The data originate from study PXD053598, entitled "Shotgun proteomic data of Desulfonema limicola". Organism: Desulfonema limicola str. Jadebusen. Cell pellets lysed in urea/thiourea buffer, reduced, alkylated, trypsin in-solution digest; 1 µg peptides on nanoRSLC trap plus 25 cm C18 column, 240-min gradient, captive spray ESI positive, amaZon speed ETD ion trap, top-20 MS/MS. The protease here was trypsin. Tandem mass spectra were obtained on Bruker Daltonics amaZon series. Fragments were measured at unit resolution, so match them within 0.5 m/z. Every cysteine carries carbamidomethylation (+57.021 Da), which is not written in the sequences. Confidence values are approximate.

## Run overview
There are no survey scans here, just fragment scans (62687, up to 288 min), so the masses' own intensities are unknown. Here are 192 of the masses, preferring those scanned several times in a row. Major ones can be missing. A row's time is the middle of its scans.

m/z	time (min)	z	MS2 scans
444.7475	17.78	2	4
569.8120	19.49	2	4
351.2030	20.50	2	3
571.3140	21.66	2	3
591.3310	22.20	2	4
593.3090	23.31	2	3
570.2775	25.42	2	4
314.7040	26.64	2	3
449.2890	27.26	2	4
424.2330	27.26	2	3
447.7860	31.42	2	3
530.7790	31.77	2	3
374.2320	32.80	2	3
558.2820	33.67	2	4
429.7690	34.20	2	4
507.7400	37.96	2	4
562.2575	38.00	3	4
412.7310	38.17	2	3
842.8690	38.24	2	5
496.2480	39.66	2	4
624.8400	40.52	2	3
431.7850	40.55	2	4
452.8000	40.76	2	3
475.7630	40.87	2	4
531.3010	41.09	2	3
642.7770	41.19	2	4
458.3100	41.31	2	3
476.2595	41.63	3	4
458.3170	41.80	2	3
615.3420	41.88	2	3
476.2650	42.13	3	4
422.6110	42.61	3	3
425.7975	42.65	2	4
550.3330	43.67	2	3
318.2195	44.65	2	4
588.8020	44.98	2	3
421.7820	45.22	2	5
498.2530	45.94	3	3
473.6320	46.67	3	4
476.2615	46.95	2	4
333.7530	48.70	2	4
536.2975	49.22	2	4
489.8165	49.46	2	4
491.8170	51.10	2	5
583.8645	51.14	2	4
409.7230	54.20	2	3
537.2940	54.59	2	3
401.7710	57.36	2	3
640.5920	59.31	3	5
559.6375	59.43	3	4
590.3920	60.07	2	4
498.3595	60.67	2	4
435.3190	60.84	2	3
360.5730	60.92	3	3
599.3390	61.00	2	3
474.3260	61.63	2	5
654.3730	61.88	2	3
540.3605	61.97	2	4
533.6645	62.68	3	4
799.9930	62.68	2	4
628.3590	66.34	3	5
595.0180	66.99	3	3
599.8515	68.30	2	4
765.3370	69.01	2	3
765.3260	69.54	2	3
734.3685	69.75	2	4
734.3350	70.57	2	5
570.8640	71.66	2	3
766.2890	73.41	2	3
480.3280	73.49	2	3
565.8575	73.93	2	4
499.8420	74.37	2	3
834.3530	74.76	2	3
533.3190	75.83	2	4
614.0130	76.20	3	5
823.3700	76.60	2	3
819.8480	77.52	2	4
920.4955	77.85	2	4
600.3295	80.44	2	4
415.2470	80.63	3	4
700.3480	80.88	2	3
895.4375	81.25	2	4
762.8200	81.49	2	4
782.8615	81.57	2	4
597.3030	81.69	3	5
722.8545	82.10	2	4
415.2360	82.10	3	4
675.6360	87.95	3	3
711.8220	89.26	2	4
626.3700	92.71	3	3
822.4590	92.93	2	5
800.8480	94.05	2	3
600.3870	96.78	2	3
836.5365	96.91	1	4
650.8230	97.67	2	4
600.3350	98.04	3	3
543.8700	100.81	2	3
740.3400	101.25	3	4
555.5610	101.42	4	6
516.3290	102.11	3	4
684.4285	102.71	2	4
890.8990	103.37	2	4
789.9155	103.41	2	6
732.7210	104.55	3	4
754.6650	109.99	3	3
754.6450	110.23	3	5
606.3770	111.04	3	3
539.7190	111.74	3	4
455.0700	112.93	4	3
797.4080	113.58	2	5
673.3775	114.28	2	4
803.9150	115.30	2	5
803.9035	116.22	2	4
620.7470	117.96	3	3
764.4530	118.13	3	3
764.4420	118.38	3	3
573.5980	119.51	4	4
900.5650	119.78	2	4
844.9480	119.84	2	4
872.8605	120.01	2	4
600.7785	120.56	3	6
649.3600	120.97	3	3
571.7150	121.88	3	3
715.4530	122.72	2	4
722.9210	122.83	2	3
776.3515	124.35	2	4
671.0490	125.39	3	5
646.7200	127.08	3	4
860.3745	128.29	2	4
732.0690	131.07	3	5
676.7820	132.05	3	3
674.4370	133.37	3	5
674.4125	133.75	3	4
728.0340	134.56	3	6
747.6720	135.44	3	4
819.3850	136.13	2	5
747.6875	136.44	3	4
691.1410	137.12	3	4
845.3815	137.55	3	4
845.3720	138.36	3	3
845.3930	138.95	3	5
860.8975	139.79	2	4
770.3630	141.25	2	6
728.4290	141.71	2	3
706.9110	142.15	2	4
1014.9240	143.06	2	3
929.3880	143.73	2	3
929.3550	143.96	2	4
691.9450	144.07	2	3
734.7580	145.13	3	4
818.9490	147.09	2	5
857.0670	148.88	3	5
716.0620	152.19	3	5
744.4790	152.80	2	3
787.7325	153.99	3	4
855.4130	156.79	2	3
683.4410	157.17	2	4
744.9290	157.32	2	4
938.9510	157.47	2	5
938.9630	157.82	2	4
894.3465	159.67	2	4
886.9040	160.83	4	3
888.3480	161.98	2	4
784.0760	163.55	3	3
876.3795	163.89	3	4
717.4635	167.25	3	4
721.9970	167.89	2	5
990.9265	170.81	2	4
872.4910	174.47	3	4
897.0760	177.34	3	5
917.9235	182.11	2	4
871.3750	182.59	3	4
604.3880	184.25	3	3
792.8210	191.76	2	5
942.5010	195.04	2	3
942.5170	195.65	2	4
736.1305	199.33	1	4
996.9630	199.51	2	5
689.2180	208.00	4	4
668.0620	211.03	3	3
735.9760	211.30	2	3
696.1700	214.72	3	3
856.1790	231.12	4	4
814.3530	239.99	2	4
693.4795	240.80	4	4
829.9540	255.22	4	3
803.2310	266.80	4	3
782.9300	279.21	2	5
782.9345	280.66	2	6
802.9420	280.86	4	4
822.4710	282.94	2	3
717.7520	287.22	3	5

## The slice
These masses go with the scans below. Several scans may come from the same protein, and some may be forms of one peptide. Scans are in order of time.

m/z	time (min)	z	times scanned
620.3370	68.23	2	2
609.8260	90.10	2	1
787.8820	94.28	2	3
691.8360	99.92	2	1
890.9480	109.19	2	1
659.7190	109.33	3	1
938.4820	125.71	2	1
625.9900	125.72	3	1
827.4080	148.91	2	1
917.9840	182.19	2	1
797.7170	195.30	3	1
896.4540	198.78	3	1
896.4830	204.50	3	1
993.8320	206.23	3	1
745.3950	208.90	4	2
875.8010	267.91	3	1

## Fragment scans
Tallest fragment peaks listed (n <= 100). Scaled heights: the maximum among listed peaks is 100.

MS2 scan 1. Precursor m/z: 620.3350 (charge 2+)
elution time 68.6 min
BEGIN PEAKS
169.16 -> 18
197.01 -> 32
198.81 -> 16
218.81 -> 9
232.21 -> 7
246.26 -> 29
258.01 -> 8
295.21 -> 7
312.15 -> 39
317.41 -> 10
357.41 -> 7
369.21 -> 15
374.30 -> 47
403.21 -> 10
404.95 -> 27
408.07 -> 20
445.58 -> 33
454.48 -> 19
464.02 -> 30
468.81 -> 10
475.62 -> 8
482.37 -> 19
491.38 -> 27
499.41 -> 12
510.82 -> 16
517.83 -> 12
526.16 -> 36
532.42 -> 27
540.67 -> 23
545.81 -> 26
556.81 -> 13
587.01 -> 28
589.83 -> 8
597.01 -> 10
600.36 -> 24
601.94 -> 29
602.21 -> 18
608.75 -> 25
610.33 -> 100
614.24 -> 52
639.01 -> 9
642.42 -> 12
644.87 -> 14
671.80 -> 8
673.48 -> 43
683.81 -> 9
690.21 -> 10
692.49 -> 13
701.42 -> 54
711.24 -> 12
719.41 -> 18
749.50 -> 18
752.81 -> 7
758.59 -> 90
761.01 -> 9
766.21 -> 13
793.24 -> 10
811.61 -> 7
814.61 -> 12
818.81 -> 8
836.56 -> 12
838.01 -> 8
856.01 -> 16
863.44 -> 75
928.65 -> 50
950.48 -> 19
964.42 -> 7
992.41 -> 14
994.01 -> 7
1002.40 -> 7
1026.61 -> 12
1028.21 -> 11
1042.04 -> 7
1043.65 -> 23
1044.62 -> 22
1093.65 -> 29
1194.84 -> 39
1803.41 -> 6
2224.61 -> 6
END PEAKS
ID: PVDGLGPISQEK [0.99]
Fragment annotation: 169.16: a_2 | 197.01: b_2 | 295.21: b_3-NH3 | 312.15: b_3 | 369.21: b_4 | 454.48: a_5 | 482.37: b_5 | 491.38: y_4 | 701.42: y_6 | 749.50: b_8 | 758.59: y_7 | 836.56: b_9 | 928.65: y_9 | 964.42: b_10 | 1026.61: y_10-NH3 | 1043.65: y_10 | 1093.65: b_11

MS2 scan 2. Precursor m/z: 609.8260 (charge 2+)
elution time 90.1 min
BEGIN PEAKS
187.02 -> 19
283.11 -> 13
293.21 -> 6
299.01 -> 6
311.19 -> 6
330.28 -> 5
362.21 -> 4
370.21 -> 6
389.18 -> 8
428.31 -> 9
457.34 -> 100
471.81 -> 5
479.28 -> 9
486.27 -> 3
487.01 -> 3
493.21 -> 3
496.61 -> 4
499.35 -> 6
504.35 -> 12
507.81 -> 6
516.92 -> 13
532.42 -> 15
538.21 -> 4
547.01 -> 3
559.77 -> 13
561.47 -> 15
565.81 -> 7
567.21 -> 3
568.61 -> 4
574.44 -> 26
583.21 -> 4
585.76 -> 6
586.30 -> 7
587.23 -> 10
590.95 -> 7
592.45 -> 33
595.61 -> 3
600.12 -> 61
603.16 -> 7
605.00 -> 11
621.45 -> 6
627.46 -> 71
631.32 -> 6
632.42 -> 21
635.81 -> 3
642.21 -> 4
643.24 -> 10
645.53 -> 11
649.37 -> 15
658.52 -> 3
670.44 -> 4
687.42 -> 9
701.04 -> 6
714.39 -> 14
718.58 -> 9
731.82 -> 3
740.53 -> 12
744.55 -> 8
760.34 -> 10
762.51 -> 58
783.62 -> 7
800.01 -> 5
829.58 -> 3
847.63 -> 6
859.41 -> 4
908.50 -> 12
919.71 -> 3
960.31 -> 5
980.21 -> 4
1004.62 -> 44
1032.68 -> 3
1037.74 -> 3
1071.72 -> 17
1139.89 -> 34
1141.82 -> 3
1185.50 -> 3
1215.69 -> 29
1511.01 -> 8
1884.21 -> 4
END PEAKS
ID: SVEYLGLPNAR [0.99]
Fragment annotation: 187.02: b_2 | 457.34: y_4 | 479.28: b_4 | 507.81: y_9-H2O²⁺ | 516.92: y_9²⁺ | 574.44: b_5-H2O | 592.45: b_5 | 621.45: a_6 | 627.46: y_6 | 631.32: b_6-H2O | 632.42: b_6-NH3 | 649.37: b_6 | 740.53: y_7 | 744.55: b_7-H2O | 762.51: b_7 | 859.41: b_8 | 1032.68: y_9

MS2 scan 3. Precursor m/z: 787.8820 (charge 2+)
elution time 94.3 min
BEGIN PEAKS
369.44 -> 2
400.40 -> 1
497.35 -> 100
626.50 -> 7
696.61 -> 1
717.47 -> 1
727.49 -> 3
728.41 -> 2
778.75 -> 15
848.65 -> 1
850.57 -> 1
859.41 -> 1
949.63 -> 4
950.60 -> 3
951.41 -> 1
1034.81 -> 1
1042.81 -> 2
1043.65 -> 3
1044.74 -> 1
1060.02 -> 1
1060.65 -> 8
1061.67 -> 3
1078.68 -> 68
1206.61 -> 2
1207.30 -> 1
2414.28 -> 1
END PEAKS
ID: AALIYGQMTEPPGAR [0.99]
Fragment annotation: 369.44: b_4 | 400.40: y_4 | 497.35: y_5 | 626.50: y_6 | 717.47: b_7 | 727.49: y_7 | 778.75: parent-H2O²⁺ | 848.65: b_8 | 949.63: b_9 | 1043.65: y_10 | 1044.74: y_10 iso1 | 1060.65: b_10-H2O | 1078.68: b_10

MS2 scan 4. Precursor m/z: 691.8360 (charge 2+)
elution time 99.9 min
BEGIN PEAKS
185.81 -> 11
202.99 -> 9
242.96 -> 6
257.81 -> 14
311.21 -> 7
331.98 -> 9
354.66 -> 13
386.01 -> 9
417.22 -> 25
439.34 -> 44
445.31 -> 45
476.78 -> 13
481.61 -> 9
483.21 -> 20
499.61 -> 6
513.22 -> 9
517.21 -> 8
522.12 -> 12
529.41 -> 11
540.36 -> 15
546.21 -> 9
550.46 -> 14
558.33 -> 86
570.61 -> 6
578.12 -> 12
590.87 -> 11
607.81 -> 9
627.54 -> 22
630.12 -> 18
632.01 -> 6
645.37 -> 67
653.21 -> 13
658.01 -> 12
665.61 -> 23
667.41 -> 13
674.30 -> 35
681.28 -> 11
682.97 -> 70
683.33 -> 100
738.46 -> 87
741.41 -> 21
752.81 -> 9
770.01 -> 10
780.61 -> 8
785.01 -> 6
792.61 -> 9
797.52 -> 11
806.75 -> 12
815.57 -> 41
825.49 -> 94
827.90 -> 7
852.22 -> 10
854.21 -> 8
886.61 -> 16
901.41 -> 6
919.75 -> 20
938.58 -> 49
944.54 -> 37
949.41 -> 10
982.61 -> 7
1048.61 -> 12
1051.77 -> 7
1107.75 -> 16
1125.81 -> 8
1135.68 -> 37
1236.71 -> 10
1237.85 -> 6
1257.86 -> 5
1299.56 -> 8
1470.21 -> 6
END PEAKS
ID: SDEILSGLEYEK [0.99]
Fragment annotation: 417.22: a_4 | 439.34: y_3 | 445.31: b_4 | 540.36: b_5-H2O | 558.33: b_5 | 590.87: y_10²⁺ | 645.37: b_6 | 683.33: parent-H2O²⁺ | 738.46: y_6 | 797.52: b_8-H2O | 815.57: b_8 | 825.49: y_7 | 938.58: y_8 | 944.54: b_9 | 1051.77: y_9 | 1107.75: b_10 | 1236.71: b_11 | 1237.85: b_11 iso1

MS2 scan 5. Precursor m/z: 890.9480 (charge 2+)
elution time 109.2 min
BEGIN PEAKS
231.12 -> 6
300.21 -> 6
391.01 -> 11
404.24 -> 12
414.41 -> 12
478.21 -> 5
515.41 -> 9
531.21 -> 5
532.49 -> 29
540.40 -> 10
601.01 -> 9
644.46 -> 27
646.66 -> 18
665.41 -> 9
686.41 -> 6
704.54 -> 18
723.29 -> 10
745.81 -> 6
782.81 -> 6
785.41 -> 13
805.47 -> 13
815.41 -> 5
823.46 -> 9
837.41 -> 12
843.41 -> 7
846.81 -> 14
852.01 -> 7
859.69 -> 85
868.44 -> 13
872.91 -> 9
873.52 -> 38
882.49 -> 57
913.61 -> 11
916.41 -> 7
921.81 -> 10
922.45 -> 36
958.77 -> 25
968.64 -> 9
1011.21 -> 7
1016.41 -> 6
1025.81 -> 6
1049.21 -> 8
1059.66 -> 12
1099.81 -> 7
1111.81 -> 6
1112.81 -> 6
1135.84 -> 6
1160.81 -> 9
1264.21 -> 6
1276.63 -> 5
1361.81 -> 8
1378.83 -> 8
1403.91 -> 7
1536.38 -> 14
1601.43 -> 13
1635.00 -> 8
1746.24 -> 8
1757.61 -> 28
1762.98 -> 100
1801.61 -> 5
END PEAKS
ID: FTEQDTTVNVLETGVK [0.99]
Fragment annotation: 231.12: b_2-H2O | 404.24: y_4 | 478.21: a_4 | 515.41: y_5-H2O | 646.66: y_6 | 704.54: b_6-H2O | 805.47: b_7-H2O | 823.46: b_7 | 859.69: y_8 | 922.45: b_8 | 958.77: y_9 | 1059.66: y_10 | 1135.84: b_10 | 1160.81: y_11 | 1403.91: y_13 | 1635.00: b_15

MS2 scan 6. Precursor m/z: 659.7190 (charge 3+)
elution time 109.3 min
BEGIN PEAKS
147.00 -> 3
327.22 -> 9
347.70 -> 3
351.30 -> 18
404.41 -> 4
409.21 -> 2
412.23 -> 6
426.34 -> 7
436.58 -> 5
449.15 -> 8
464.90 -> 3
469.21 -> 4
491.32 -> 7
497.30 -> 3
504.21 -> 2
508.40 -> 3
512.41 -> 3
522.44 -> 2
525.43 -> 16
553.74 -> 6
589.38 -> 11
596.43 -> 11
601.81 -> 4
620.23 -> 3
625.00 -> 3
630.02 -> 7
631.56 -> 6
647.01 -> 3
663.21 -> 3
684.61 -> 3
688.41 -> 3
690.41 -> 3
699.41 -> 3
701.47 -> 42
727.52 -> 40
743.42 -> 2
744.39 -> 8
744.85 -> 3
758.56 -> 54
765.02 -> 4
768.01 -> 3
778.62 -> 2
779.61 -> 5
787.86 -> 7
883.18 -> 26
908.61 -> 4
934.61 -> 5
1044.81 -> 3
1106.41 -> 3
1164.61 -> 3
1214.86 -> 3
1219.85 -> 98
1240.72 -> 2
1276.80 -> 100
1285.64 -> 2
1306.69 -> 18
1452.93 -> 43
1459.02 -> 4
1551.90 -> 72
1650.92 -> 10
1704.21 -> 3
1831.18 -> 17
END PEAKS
Compared with scan 1, the neutral mass is about 737.48 Da heavier. Shared peaks include that scan's y_4, y_6 and y_7. Moved by the same mass: scan 1's b_2 to 934.61 (b_9 here), b_5 to 1219.85 (b_12 here), b_11 to 1831.18 (b_18 here).
ID: VLNVVGRPVDGLGPISQEK [0.99]
Fragment annotation: 327.22: b_3 | 351.30: y_6²⁺ | 404.41: y_3 | 426.34: b_4 | 464.90: y_9²⁺ | 491.32: y_4 | 508.40: b_5-NH3 | 522.44: y_10²⁺ | 525.43: b_5 or b_10²⁺ | 589.38: y_17³⁺ | 630.02: b_13-H2O²⁺ | 701.47: y_6 | 758.56: y_7 | 778.62: b_16-H2O²⁺ | 883.18: y_17²⁺ | 934.61: b_9 | 1219.85: b_12 | 1276.80: b_13 | 1452.93: y_14 | 1551.90: y_15 | 1650.92: y_16 | 1831.18: b_18

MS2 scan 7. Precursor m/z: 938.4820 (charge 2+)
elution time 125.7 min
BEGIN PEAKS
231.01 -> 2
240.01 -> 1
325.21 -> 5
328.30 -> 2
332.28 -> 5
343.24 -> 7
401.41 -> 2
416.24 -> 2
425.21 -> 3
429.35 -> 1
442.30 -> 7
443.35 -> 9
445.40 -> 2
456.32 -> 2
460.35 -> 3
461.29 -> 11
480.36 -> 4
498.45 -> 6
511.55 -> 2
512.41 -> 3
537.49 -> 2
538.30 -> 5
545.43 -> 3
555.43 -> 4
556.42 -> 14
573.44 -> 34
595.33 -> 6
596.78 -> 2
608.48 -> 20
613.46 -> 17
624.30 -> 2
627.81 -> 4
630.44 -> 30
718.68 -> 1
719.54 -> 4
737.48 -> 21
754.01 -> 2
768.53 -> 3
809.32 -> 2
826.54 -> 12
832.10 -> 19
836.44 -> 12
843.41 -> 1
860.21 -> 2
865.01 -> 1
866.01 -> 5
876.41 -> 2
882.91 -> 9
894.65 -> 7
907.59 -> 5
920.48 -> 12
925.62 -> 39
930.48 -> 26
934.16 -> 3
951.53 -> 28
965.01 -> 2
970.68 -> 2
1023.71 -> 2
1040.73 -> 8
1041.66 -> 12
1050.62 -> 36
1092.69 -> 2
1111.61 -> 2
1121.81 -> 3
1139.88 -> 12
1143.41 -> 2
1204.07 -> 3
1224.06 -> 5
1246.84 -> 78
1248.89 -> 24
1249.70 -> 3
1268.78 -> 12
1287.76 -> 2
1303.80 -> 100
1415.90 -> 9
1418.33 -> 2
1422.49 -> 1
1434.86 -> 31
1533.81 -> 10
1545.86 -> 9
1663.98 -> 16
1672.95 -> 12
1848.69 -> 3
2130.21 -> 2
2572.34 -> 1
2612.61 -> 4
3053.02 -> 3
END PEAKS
ID: ITQVMGPVVDVEFEQGK [0.99]
Fragment annotation: 325.21: b_3-H2O | 332.28: y_3 | 343.24: b_3 | 425.21: b_4-NH3 | 442.30: b_4 | 443.35: y_4-H2O | 461.29: y_4 | 545.43: a_5 | 555.43: b_5-H2O | 556.42: b_5-NH3 | 573.44: b_5 | 608.48: y_5 | 613.46: b_6-NH3 | 630.44: b_6 | 719.54: y_6-H2O | 737.48: y_6 | 826.54: b_8 | 836.44: y_7 | 907.59: b_9-H2O | 925.62: b_9 | 951.53: y_8 | 1023.71: b_10-NH3 | 1040.73: b_10 | 1050.62: y_9 | 1121.81: b_11-H2O | 1139.88: b_11 | 1246.84: y_11 | 1268.78: b_12 | 1303.80: y_12 | 1415.90: b_13 | 1434.86: y_13 | 1533.81: y_14 | 1672.95: b_15

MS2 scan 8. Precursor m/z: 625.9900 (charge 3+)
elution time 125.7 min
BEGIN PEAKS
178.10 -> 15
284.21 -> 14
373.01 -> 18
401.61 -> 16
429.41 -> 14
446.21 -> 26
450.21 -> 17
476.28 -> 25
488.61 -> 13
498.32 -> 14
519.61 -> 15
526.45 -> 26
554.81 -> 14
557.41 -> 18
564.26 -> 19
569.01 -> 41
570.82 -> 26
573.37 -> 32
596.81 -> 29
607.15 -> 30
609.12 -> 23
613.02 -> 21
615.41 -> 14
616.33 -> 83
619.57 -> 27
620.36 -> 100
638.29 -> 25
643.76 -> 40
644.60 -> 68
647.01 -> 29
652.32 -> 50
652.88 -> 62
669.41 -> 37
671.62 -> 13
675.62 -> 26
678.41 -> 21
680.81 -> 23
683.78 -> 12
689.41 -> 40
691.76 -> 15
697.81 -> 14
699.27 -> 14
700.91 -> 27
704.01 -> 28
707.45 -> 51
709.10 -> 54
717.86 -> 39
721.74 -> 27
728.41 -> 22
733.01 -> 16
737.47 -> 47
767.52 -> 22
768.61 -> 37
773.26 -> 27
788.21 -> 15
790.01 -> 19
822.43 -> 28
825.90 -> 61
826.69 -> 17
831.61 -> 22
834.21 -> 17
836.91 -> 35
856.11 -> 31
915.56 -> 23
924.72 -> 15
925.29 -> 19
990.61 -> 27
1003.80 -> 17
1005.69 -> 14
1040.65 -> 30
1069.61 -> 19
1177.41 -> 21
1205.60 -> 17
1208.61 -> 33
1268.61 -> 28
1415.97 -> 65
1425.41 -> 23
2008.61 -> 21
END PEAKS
Same neutral mass as scan 7, at another charge and at about the same time. The peaks in common include scan 7's b_5, b_10, b_12, b_13 and y_6.
ID: ITQVMGPVVDVEFEQGK [0.99]
Fragment annotation: 476.28: y_8²⁺ | 573.37: b_5 | 620.36: parent-H2O³⁺ | 652.32: y_12²⁺ | 717.86: y_13²⁺ | 737.47: y_6 | 767.52: y_14²⁺ | 773.26: b_14²⁺ | 831.61: y_15²⁺ | 836.91: b_15²⁺ | 1040.65: b_10 | 1268.61: b_12 | 1415.97: b_13

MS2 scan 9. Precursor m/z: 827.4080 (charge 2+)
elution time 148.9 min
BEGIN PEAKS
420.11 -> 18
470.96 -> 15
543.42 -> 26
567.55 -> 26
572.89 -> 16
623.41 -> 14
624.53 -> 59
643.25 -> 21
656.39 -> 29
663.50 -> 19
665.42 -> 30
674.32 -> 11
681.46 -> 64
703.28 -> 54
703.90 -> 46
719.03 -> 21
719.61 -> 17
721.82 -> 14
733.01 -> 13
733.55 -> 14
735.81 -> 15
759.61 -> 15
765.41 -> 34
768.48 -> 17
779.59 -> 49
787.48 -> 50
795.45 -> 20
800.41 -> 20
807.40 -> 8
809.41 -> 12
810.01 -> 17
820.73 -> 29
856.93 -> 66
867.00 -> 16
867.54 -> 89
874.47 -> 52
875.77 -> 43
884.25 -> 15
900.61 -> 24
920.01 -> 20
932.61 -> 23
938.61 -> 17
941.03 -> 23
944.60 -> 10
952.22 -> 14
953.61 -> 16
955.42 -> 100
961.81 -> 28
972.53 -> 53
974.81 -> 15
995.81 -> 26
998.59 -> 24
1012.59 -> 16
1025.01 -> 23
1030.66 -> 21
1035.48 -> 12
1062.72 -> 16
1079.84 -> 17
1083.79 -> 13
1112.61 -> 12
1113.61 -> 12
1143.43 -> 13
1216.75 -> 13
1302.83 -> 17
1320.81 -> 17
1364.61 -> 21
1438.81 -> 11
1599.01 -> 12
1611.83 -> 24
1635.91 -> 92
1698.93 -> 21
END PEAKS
ID: DIQDAIMSVGGEFGSK [0.99]
Fragment annotation: 543.42: b_5 | 624.53: y_6 | 656.39: b_6 | 681.46: y_7 | 787.48: b_7 | 867.54: y_9 | 874.47: b_8 | 998.59: y_10 | 1012.59: b_10-H2O | 1030.66: b_10 | 1216.75: b_12

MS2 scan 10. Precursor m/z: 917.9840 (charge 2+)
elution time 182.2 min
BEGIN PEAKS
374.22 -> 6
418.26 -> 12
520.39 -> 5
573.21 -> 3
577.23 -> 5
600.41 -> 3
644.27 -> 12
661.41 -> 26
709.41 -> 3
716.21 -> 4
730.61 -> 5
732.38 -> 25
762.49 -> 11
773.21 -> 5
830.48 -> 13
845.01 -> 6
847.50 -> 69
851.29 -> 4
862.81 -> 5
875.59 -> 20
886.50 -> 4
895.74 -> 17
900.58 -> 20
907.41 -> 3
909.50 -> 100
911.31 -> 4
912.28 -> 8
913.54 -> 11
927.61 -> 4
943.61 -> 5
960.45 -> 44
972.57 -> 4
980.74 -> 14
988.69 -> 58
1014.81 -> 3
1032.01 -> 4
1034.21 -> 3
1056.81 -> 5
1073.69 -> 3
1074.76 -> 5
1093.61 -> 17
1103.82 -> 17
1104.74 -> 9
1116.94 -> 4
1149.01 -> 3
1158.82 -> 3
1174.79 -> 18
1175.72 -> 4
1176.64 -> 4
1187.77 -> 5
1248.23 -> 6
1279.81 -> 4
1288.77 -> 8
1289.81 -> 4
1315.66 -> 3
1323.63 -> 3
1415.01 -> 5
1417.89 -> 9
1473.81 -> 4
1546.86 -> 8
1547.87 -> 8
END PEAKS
ID: no confident match

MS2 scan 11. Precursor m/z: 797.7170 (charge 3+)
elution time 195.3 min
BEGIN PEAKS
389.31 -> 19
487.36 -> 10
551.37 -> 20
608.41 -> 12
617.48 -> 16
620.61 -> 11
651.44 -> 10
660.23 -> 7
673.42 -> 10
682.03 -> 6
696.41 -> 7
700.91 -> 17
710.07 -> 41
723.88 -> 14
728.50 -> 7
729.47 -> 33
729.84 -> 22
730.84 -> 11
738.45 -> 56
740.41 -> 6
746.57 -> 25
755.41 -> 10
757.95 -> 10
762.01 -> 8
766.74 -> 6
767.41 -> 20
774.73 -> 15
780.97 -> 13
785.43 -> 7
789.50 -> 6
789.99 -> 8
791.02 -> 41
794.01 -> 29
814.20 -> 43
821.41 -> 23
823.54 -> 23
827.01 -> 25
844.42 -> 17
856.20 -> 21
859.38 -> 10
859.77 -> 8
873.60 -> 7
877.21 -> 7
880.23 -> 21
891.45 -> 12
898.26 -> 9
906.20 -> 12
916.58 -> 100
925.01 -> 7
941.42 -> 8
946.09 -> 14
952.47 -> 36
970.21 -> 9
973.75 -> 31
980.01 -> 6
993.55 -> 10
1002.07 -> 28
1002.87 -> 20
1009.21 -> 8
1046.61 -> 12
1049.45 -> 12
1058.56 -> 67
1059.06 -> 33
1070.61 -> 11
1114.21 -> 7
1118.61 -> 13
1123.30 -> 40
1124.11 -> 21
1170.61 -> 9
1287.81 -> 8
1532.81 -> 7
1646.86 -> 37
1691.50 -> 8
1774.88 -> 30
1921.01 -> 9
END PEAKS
ID: HDSIPEQAFYMVGGIEEVLEK [0.99]
Fragment annotation: 389.31: y_3 | 487.36: y_9²⁺ | 617.48: y_5 | 651.44: b_11-H2O²⁺ or a_6 | 660.23: b_11²⁺ | 700.91: b_12-H2O²⁺ | 710.07: b_12²⁺ | 728.50: y_6-H2O | 729.47: b_13-H2O²⁺ or y_6-NH3 | 738.45: b_13²⁺ | 746.57: y_6 | 789.50: b_7-H2O | 823.54: b_15²⁺ | 859.38: y_7 | 916.58: y_8 | 952.47: b_17²⁺ | 970.21: y_17²⁺ | 973.75: y_9 | 1002.07: b_18²⁺ | 1058.56: b_19²⁺ | 1114.21: b_20-H2O²⁺ | 1118.61: y_20-H2O²⁺ | 1123.30: b_20²⁺ | 1170.61: b_10-H2O | 1532.81: b_14 | 1774.88: b_16 | 1921.01: y_17-H2O

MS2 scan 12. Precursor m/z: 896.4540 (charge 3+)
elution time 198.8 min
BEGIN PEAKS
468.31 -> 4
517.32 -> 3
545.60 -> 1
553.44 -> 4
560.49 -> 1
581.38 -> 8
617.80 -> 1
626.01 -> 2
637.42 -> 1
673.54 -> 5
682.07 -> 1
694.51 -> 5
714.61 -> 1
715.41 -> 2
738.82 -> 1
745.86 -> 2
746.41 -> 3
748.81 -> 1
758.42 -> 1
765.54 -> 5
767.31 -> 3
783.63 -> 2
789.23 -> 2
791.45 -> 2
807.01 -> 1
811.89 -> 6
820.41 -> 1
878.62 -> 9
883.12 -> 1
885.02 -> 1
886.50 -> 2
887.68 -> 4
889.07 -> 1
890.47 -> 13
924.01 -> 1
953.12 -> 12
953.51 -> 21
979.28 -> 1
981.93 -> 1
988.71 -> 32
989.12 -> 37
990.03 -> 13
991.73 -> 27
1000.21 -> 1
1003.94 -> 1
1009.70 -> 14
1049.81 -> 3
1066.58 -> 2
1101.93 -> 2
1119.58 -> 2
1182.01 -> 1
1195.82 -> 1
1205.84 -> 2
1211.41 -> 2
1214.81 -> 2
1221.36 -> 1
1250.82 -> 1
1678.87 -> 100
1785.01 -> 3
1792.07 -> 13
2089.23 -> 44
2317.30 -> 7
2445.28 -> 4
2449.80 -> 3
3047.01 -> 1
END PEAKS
ID: ELQDIIAILGMEELSEDDKLTVGR [0.99]
Fragment annotation: 468.31: b_4-H2O | 581.38: b_5-H2O | 673.54: y_6 | 694.51: b_6-H2O | 765.54: b_7-H2O | 767.31: y_21-H2O³⁺ | 811.89: y_14²⁺ | 878.62: b_8-H2O | 887.68: y_16-H2O²⁺ | 890.47: parent-H2O³⁺ | 953.12: y_17²⁺ | 988.71: y_18²⁺ | 991.73: b_9-H2O | 1009.70: b_9 | 1049.81: b_10-NH3 | 1119.58: y_10 | 1678.87: y_15 | 1785.01: b_16 | 1792.07: y_16 | 2089.23: y_19 | 2317.30: y_21 | 2445.28: y_22

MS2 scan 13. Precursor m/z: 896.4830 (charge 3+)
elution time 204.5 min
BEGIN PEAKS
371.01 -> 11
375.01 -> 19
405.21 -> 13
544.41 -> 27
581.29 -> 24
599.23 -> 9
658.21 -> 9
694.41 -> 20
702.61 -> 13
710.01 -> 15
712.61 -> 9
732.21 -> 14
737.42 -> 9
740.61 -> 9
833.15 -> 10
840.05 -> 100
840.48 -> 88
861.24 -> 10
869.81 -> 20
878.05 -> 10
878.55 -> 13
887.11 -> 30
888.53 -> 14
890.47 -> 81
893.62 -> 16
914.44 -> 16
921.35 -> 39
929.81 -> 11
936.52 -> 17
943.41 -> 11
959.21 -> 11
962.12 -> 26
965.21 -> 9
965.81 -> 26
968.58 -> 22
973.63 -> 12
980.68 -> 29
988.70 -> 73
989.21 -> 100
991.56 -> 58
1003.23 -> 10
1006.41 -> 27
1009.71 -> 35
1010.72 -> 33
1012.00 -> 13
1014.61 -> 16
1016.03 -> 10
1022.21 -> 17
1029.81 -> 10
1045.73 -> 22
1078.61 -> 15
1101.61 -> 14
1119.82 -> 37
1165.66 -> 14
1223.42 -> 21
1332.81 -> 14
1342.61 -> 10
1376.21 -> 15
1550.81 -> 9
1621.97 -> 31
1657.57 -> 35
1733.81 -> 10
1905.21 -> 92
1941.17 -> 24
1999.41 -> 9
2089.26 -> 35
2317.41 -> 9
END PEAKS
The same precursor as scan 12, but 6 min later. The peaks in common include that scan's b_9, y_10, y_18²⁺, y_19 and y_21.
ID: ELQDIIAILGMEELSEDDKLTVGR [0.90]
Fragment annotation: 712.61: b_6 | 840.05: y_15²⁺ | 890.47: parent-H2O³⁺ | 988.70: y_18²⁺ | 1009.71: b_9 | 1014.61: y_9-H2O | 1119.82: y_10 | 1223.42: y_22²⁺ | 1621.97: y_14 | 1905.21: y_17 | 2089.26: y_19 | 2317.41: y_21

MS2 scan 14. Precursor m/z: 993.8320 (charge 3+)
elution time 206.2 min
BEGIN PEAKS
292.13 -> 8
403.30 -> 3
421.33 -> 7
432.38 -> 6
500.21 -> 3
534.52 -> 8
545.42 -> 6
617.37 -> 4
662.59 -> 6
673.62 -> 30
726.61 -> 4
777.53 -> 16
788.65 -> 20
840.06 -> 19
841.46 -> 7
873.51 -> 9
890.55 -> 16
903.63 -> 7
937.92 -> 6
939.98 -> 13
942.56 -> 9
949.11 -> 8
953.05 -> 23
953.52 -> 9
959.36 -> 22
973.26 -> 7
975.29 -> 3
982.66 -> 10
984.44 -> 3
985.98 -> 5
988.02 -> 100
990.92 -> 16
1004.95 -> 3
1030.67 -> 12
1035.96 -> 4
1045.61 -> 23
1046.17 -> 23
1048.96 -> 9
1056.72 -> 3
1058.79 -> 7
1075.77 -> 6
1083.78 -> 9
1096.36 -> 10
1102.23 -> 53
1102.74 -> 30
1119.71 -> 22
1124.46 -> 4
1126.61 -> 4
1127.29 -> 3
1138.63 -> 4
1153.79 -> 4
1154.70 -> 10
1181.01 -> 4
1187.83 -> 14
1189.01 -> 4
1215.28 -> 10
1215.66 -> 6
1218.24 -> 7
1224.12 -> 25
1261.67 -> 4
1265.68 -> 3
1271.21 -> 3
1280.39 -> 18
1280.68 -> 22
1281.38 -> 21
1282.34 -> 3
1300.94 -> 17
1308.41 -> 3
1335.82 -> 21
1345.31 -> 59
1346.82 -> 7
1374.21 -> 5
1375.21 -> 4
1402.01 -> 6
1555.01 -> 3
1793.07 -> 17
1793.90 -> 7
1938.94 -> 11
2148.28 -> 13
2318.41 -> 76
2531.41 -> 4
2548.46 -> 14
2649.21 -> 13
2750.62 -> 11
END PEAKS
ID: unknown

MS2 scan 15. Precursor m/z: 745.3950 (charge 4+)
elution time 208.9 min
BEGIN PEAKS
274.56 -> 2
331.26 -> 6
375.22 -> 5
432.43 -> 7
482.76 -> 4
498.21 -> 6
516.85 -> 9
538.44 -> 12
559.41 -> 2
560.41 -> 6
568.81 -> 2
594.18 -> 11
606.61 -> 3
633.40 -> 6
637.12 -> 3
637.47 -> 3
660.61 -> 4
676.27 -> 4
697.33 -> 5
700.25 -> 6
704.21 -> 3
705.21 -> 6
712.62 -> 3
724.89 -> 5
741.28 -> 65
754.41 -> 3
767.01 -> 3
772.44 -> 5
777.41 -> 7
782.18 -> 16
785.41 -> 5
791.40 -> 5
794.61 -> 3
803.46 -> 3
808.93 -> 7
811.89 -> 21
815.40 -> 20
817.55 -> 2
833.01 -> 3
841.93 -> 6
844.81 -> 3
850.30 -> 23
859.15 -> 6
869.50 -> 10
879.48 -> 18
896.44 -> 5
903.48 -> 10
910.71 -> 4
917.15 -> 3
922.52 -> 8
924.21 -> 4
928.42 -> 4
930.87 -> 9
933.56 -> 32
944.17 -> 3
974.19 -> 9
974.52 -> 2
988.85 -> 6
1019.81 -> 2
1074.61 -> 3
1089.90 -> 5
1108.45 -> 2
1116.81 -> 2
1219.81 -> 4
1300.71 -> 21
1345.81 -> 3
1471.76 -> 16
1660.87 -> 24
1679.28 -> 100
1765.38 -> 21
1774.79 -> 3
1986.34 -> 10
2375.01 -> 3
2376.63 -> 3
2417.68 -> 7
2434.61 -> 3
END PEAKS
ID: YKELQDIIAILGMEELSEDDKLTVGR [0.99]
Fragment annotation: 331.26: y_3 | 432.43: y_4 | 516.85: y_9²⁺ | 594.18: b_10²⁺ | 697.33: y_19³⁺ | 741.28: parent-H2O⁴⁺ | 777.41: b_6 | 896.44: y_16²⁺ | 903.48: y_8 | 930.87: b_16²⁺ | 933.56: y_25-H2O³⁺ or y_25-NH3³⁺ | 944.17: y_17-H2O²⁺ | 974.19: b_17²⁺ | 988.85: y_18²⁺ | 1074.61: b_9 | 1300.71: b_11 | 1471.76: b_13-NH3 | 1660.87: y_15-H2O

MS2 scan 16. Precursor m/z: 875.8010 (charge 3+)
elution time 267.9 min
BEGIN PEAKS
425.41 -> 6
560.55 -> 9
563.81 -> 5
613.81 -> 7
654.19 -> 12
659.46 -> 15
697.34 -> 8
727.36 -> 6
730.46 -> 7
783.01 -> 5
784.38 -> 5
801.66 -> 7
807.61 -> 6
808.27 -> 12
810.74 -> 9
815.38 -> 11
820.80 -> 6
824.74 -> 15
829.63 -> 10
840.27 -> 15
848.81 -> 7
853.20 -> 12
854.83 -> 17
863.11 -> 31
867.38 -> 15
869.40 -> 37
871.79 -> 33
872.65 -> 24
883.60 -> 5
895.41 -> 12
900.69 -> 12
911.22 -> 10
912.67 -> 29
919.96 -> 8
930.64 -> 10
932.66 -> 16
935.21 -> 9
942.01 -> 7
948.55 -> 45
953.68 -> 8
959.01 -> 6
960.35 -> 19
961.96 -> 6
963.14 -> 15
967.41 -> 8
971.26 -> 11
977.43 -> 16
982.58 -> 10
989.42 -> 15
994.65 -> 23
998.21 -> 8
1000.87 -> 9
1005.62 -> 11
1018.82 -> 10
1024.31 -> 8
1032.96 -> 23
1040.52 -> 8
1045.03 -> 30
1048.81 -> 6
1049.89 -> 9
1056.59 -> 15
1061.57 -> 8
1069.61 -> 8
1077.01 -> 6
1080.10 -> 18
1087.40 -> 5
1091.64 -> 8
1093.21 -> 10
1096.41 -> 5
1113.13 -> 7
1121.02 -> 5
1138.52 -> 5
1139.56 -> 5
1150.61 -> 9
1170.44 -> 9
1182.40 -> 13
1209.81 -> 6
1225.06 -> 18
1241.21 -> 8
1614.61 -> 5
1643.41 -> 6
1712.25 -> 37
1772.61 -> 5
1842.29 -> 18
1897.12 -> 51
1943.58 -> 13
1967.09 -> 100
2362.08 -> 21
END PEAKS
ID: EVVDPEDVEMLQDLIVAAVNDALK [0.90]
Fragment annotation: 425.41: b_4-H2O | 560.55: y_5 | 659.46: y_6 | 730.46: y_7 | 784.38: b_7 | 801.66: y_8 | 863.11: y_16-H2O²⁺ or b_15²⁺ | 871.79: y_16²⁺ | 900.69: y_9 | 948.55: b_17²⁺ | 994.65: b_9-H2O | 1842.29: y_17 | 1967.09: b_18

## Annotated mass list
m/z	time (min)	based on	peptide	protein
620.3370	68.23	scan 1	PVDGLGPISQEK	atpD
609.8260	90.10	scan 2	SVEYLGLPNAR	dsrK
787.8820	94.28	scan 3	AALIYGQMTEPPGAR	atpD
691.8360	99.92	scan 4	SDEILSGLEYEK	dsrK
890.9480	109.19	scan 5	FTEQDTTVNVLETGVK	atpD
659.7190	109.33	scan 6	VLNVVGRPVDGLGPISQEK	atpD
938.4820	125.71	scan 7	ITQVMGPVVDVEFEQGK	atpD
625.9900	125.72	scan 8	ITQVMGPVVDVEFEQGK	atpD
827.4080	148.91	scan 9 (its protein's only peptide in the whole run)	DIQDAIMSVGGEFGSK	dctP2 (rests on one peptide)
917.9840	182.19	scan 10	unknown	-
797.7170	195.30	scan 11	HDSIPEQAFYMVGGIEEVLEK	atpD
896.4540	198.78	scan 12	ELQDIIAILGMEELSEDDKLTVGR	atpD
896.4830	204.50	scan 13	ELQDIIAILGMEELSEDDKLTVGR	atpD
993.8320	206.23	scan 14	unknown	-
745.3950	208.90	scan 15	YKELQDIIAILGMEELSEDDKLTVGR	atpD
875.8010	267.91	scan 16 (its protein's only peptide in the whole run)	EVVDPEDVEMLQDLIVAAVNDALK	Nucleoid-associated protein dnl_55800 (A0A975BDI5) (rests on one peptide)

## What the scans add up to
- Scans 1, 3, 5, 6, 7, 8, 11, 12, 13 and 15: 8 peptides of ATP synthase subunit beta (atpD, A0A975B4D3). These scans cover residues 8-24, 95-113, 124-139, 210-224, 376-401 and 444-464 of its 472 residues.
- Scans 2 and 4: 2 peptides of Redox complex linked to DsrAB, iron-sulfur binding subunit (dsrK, A0A975GKC5). These scans cover residues 7-18 and 44-54 of its 543 residues.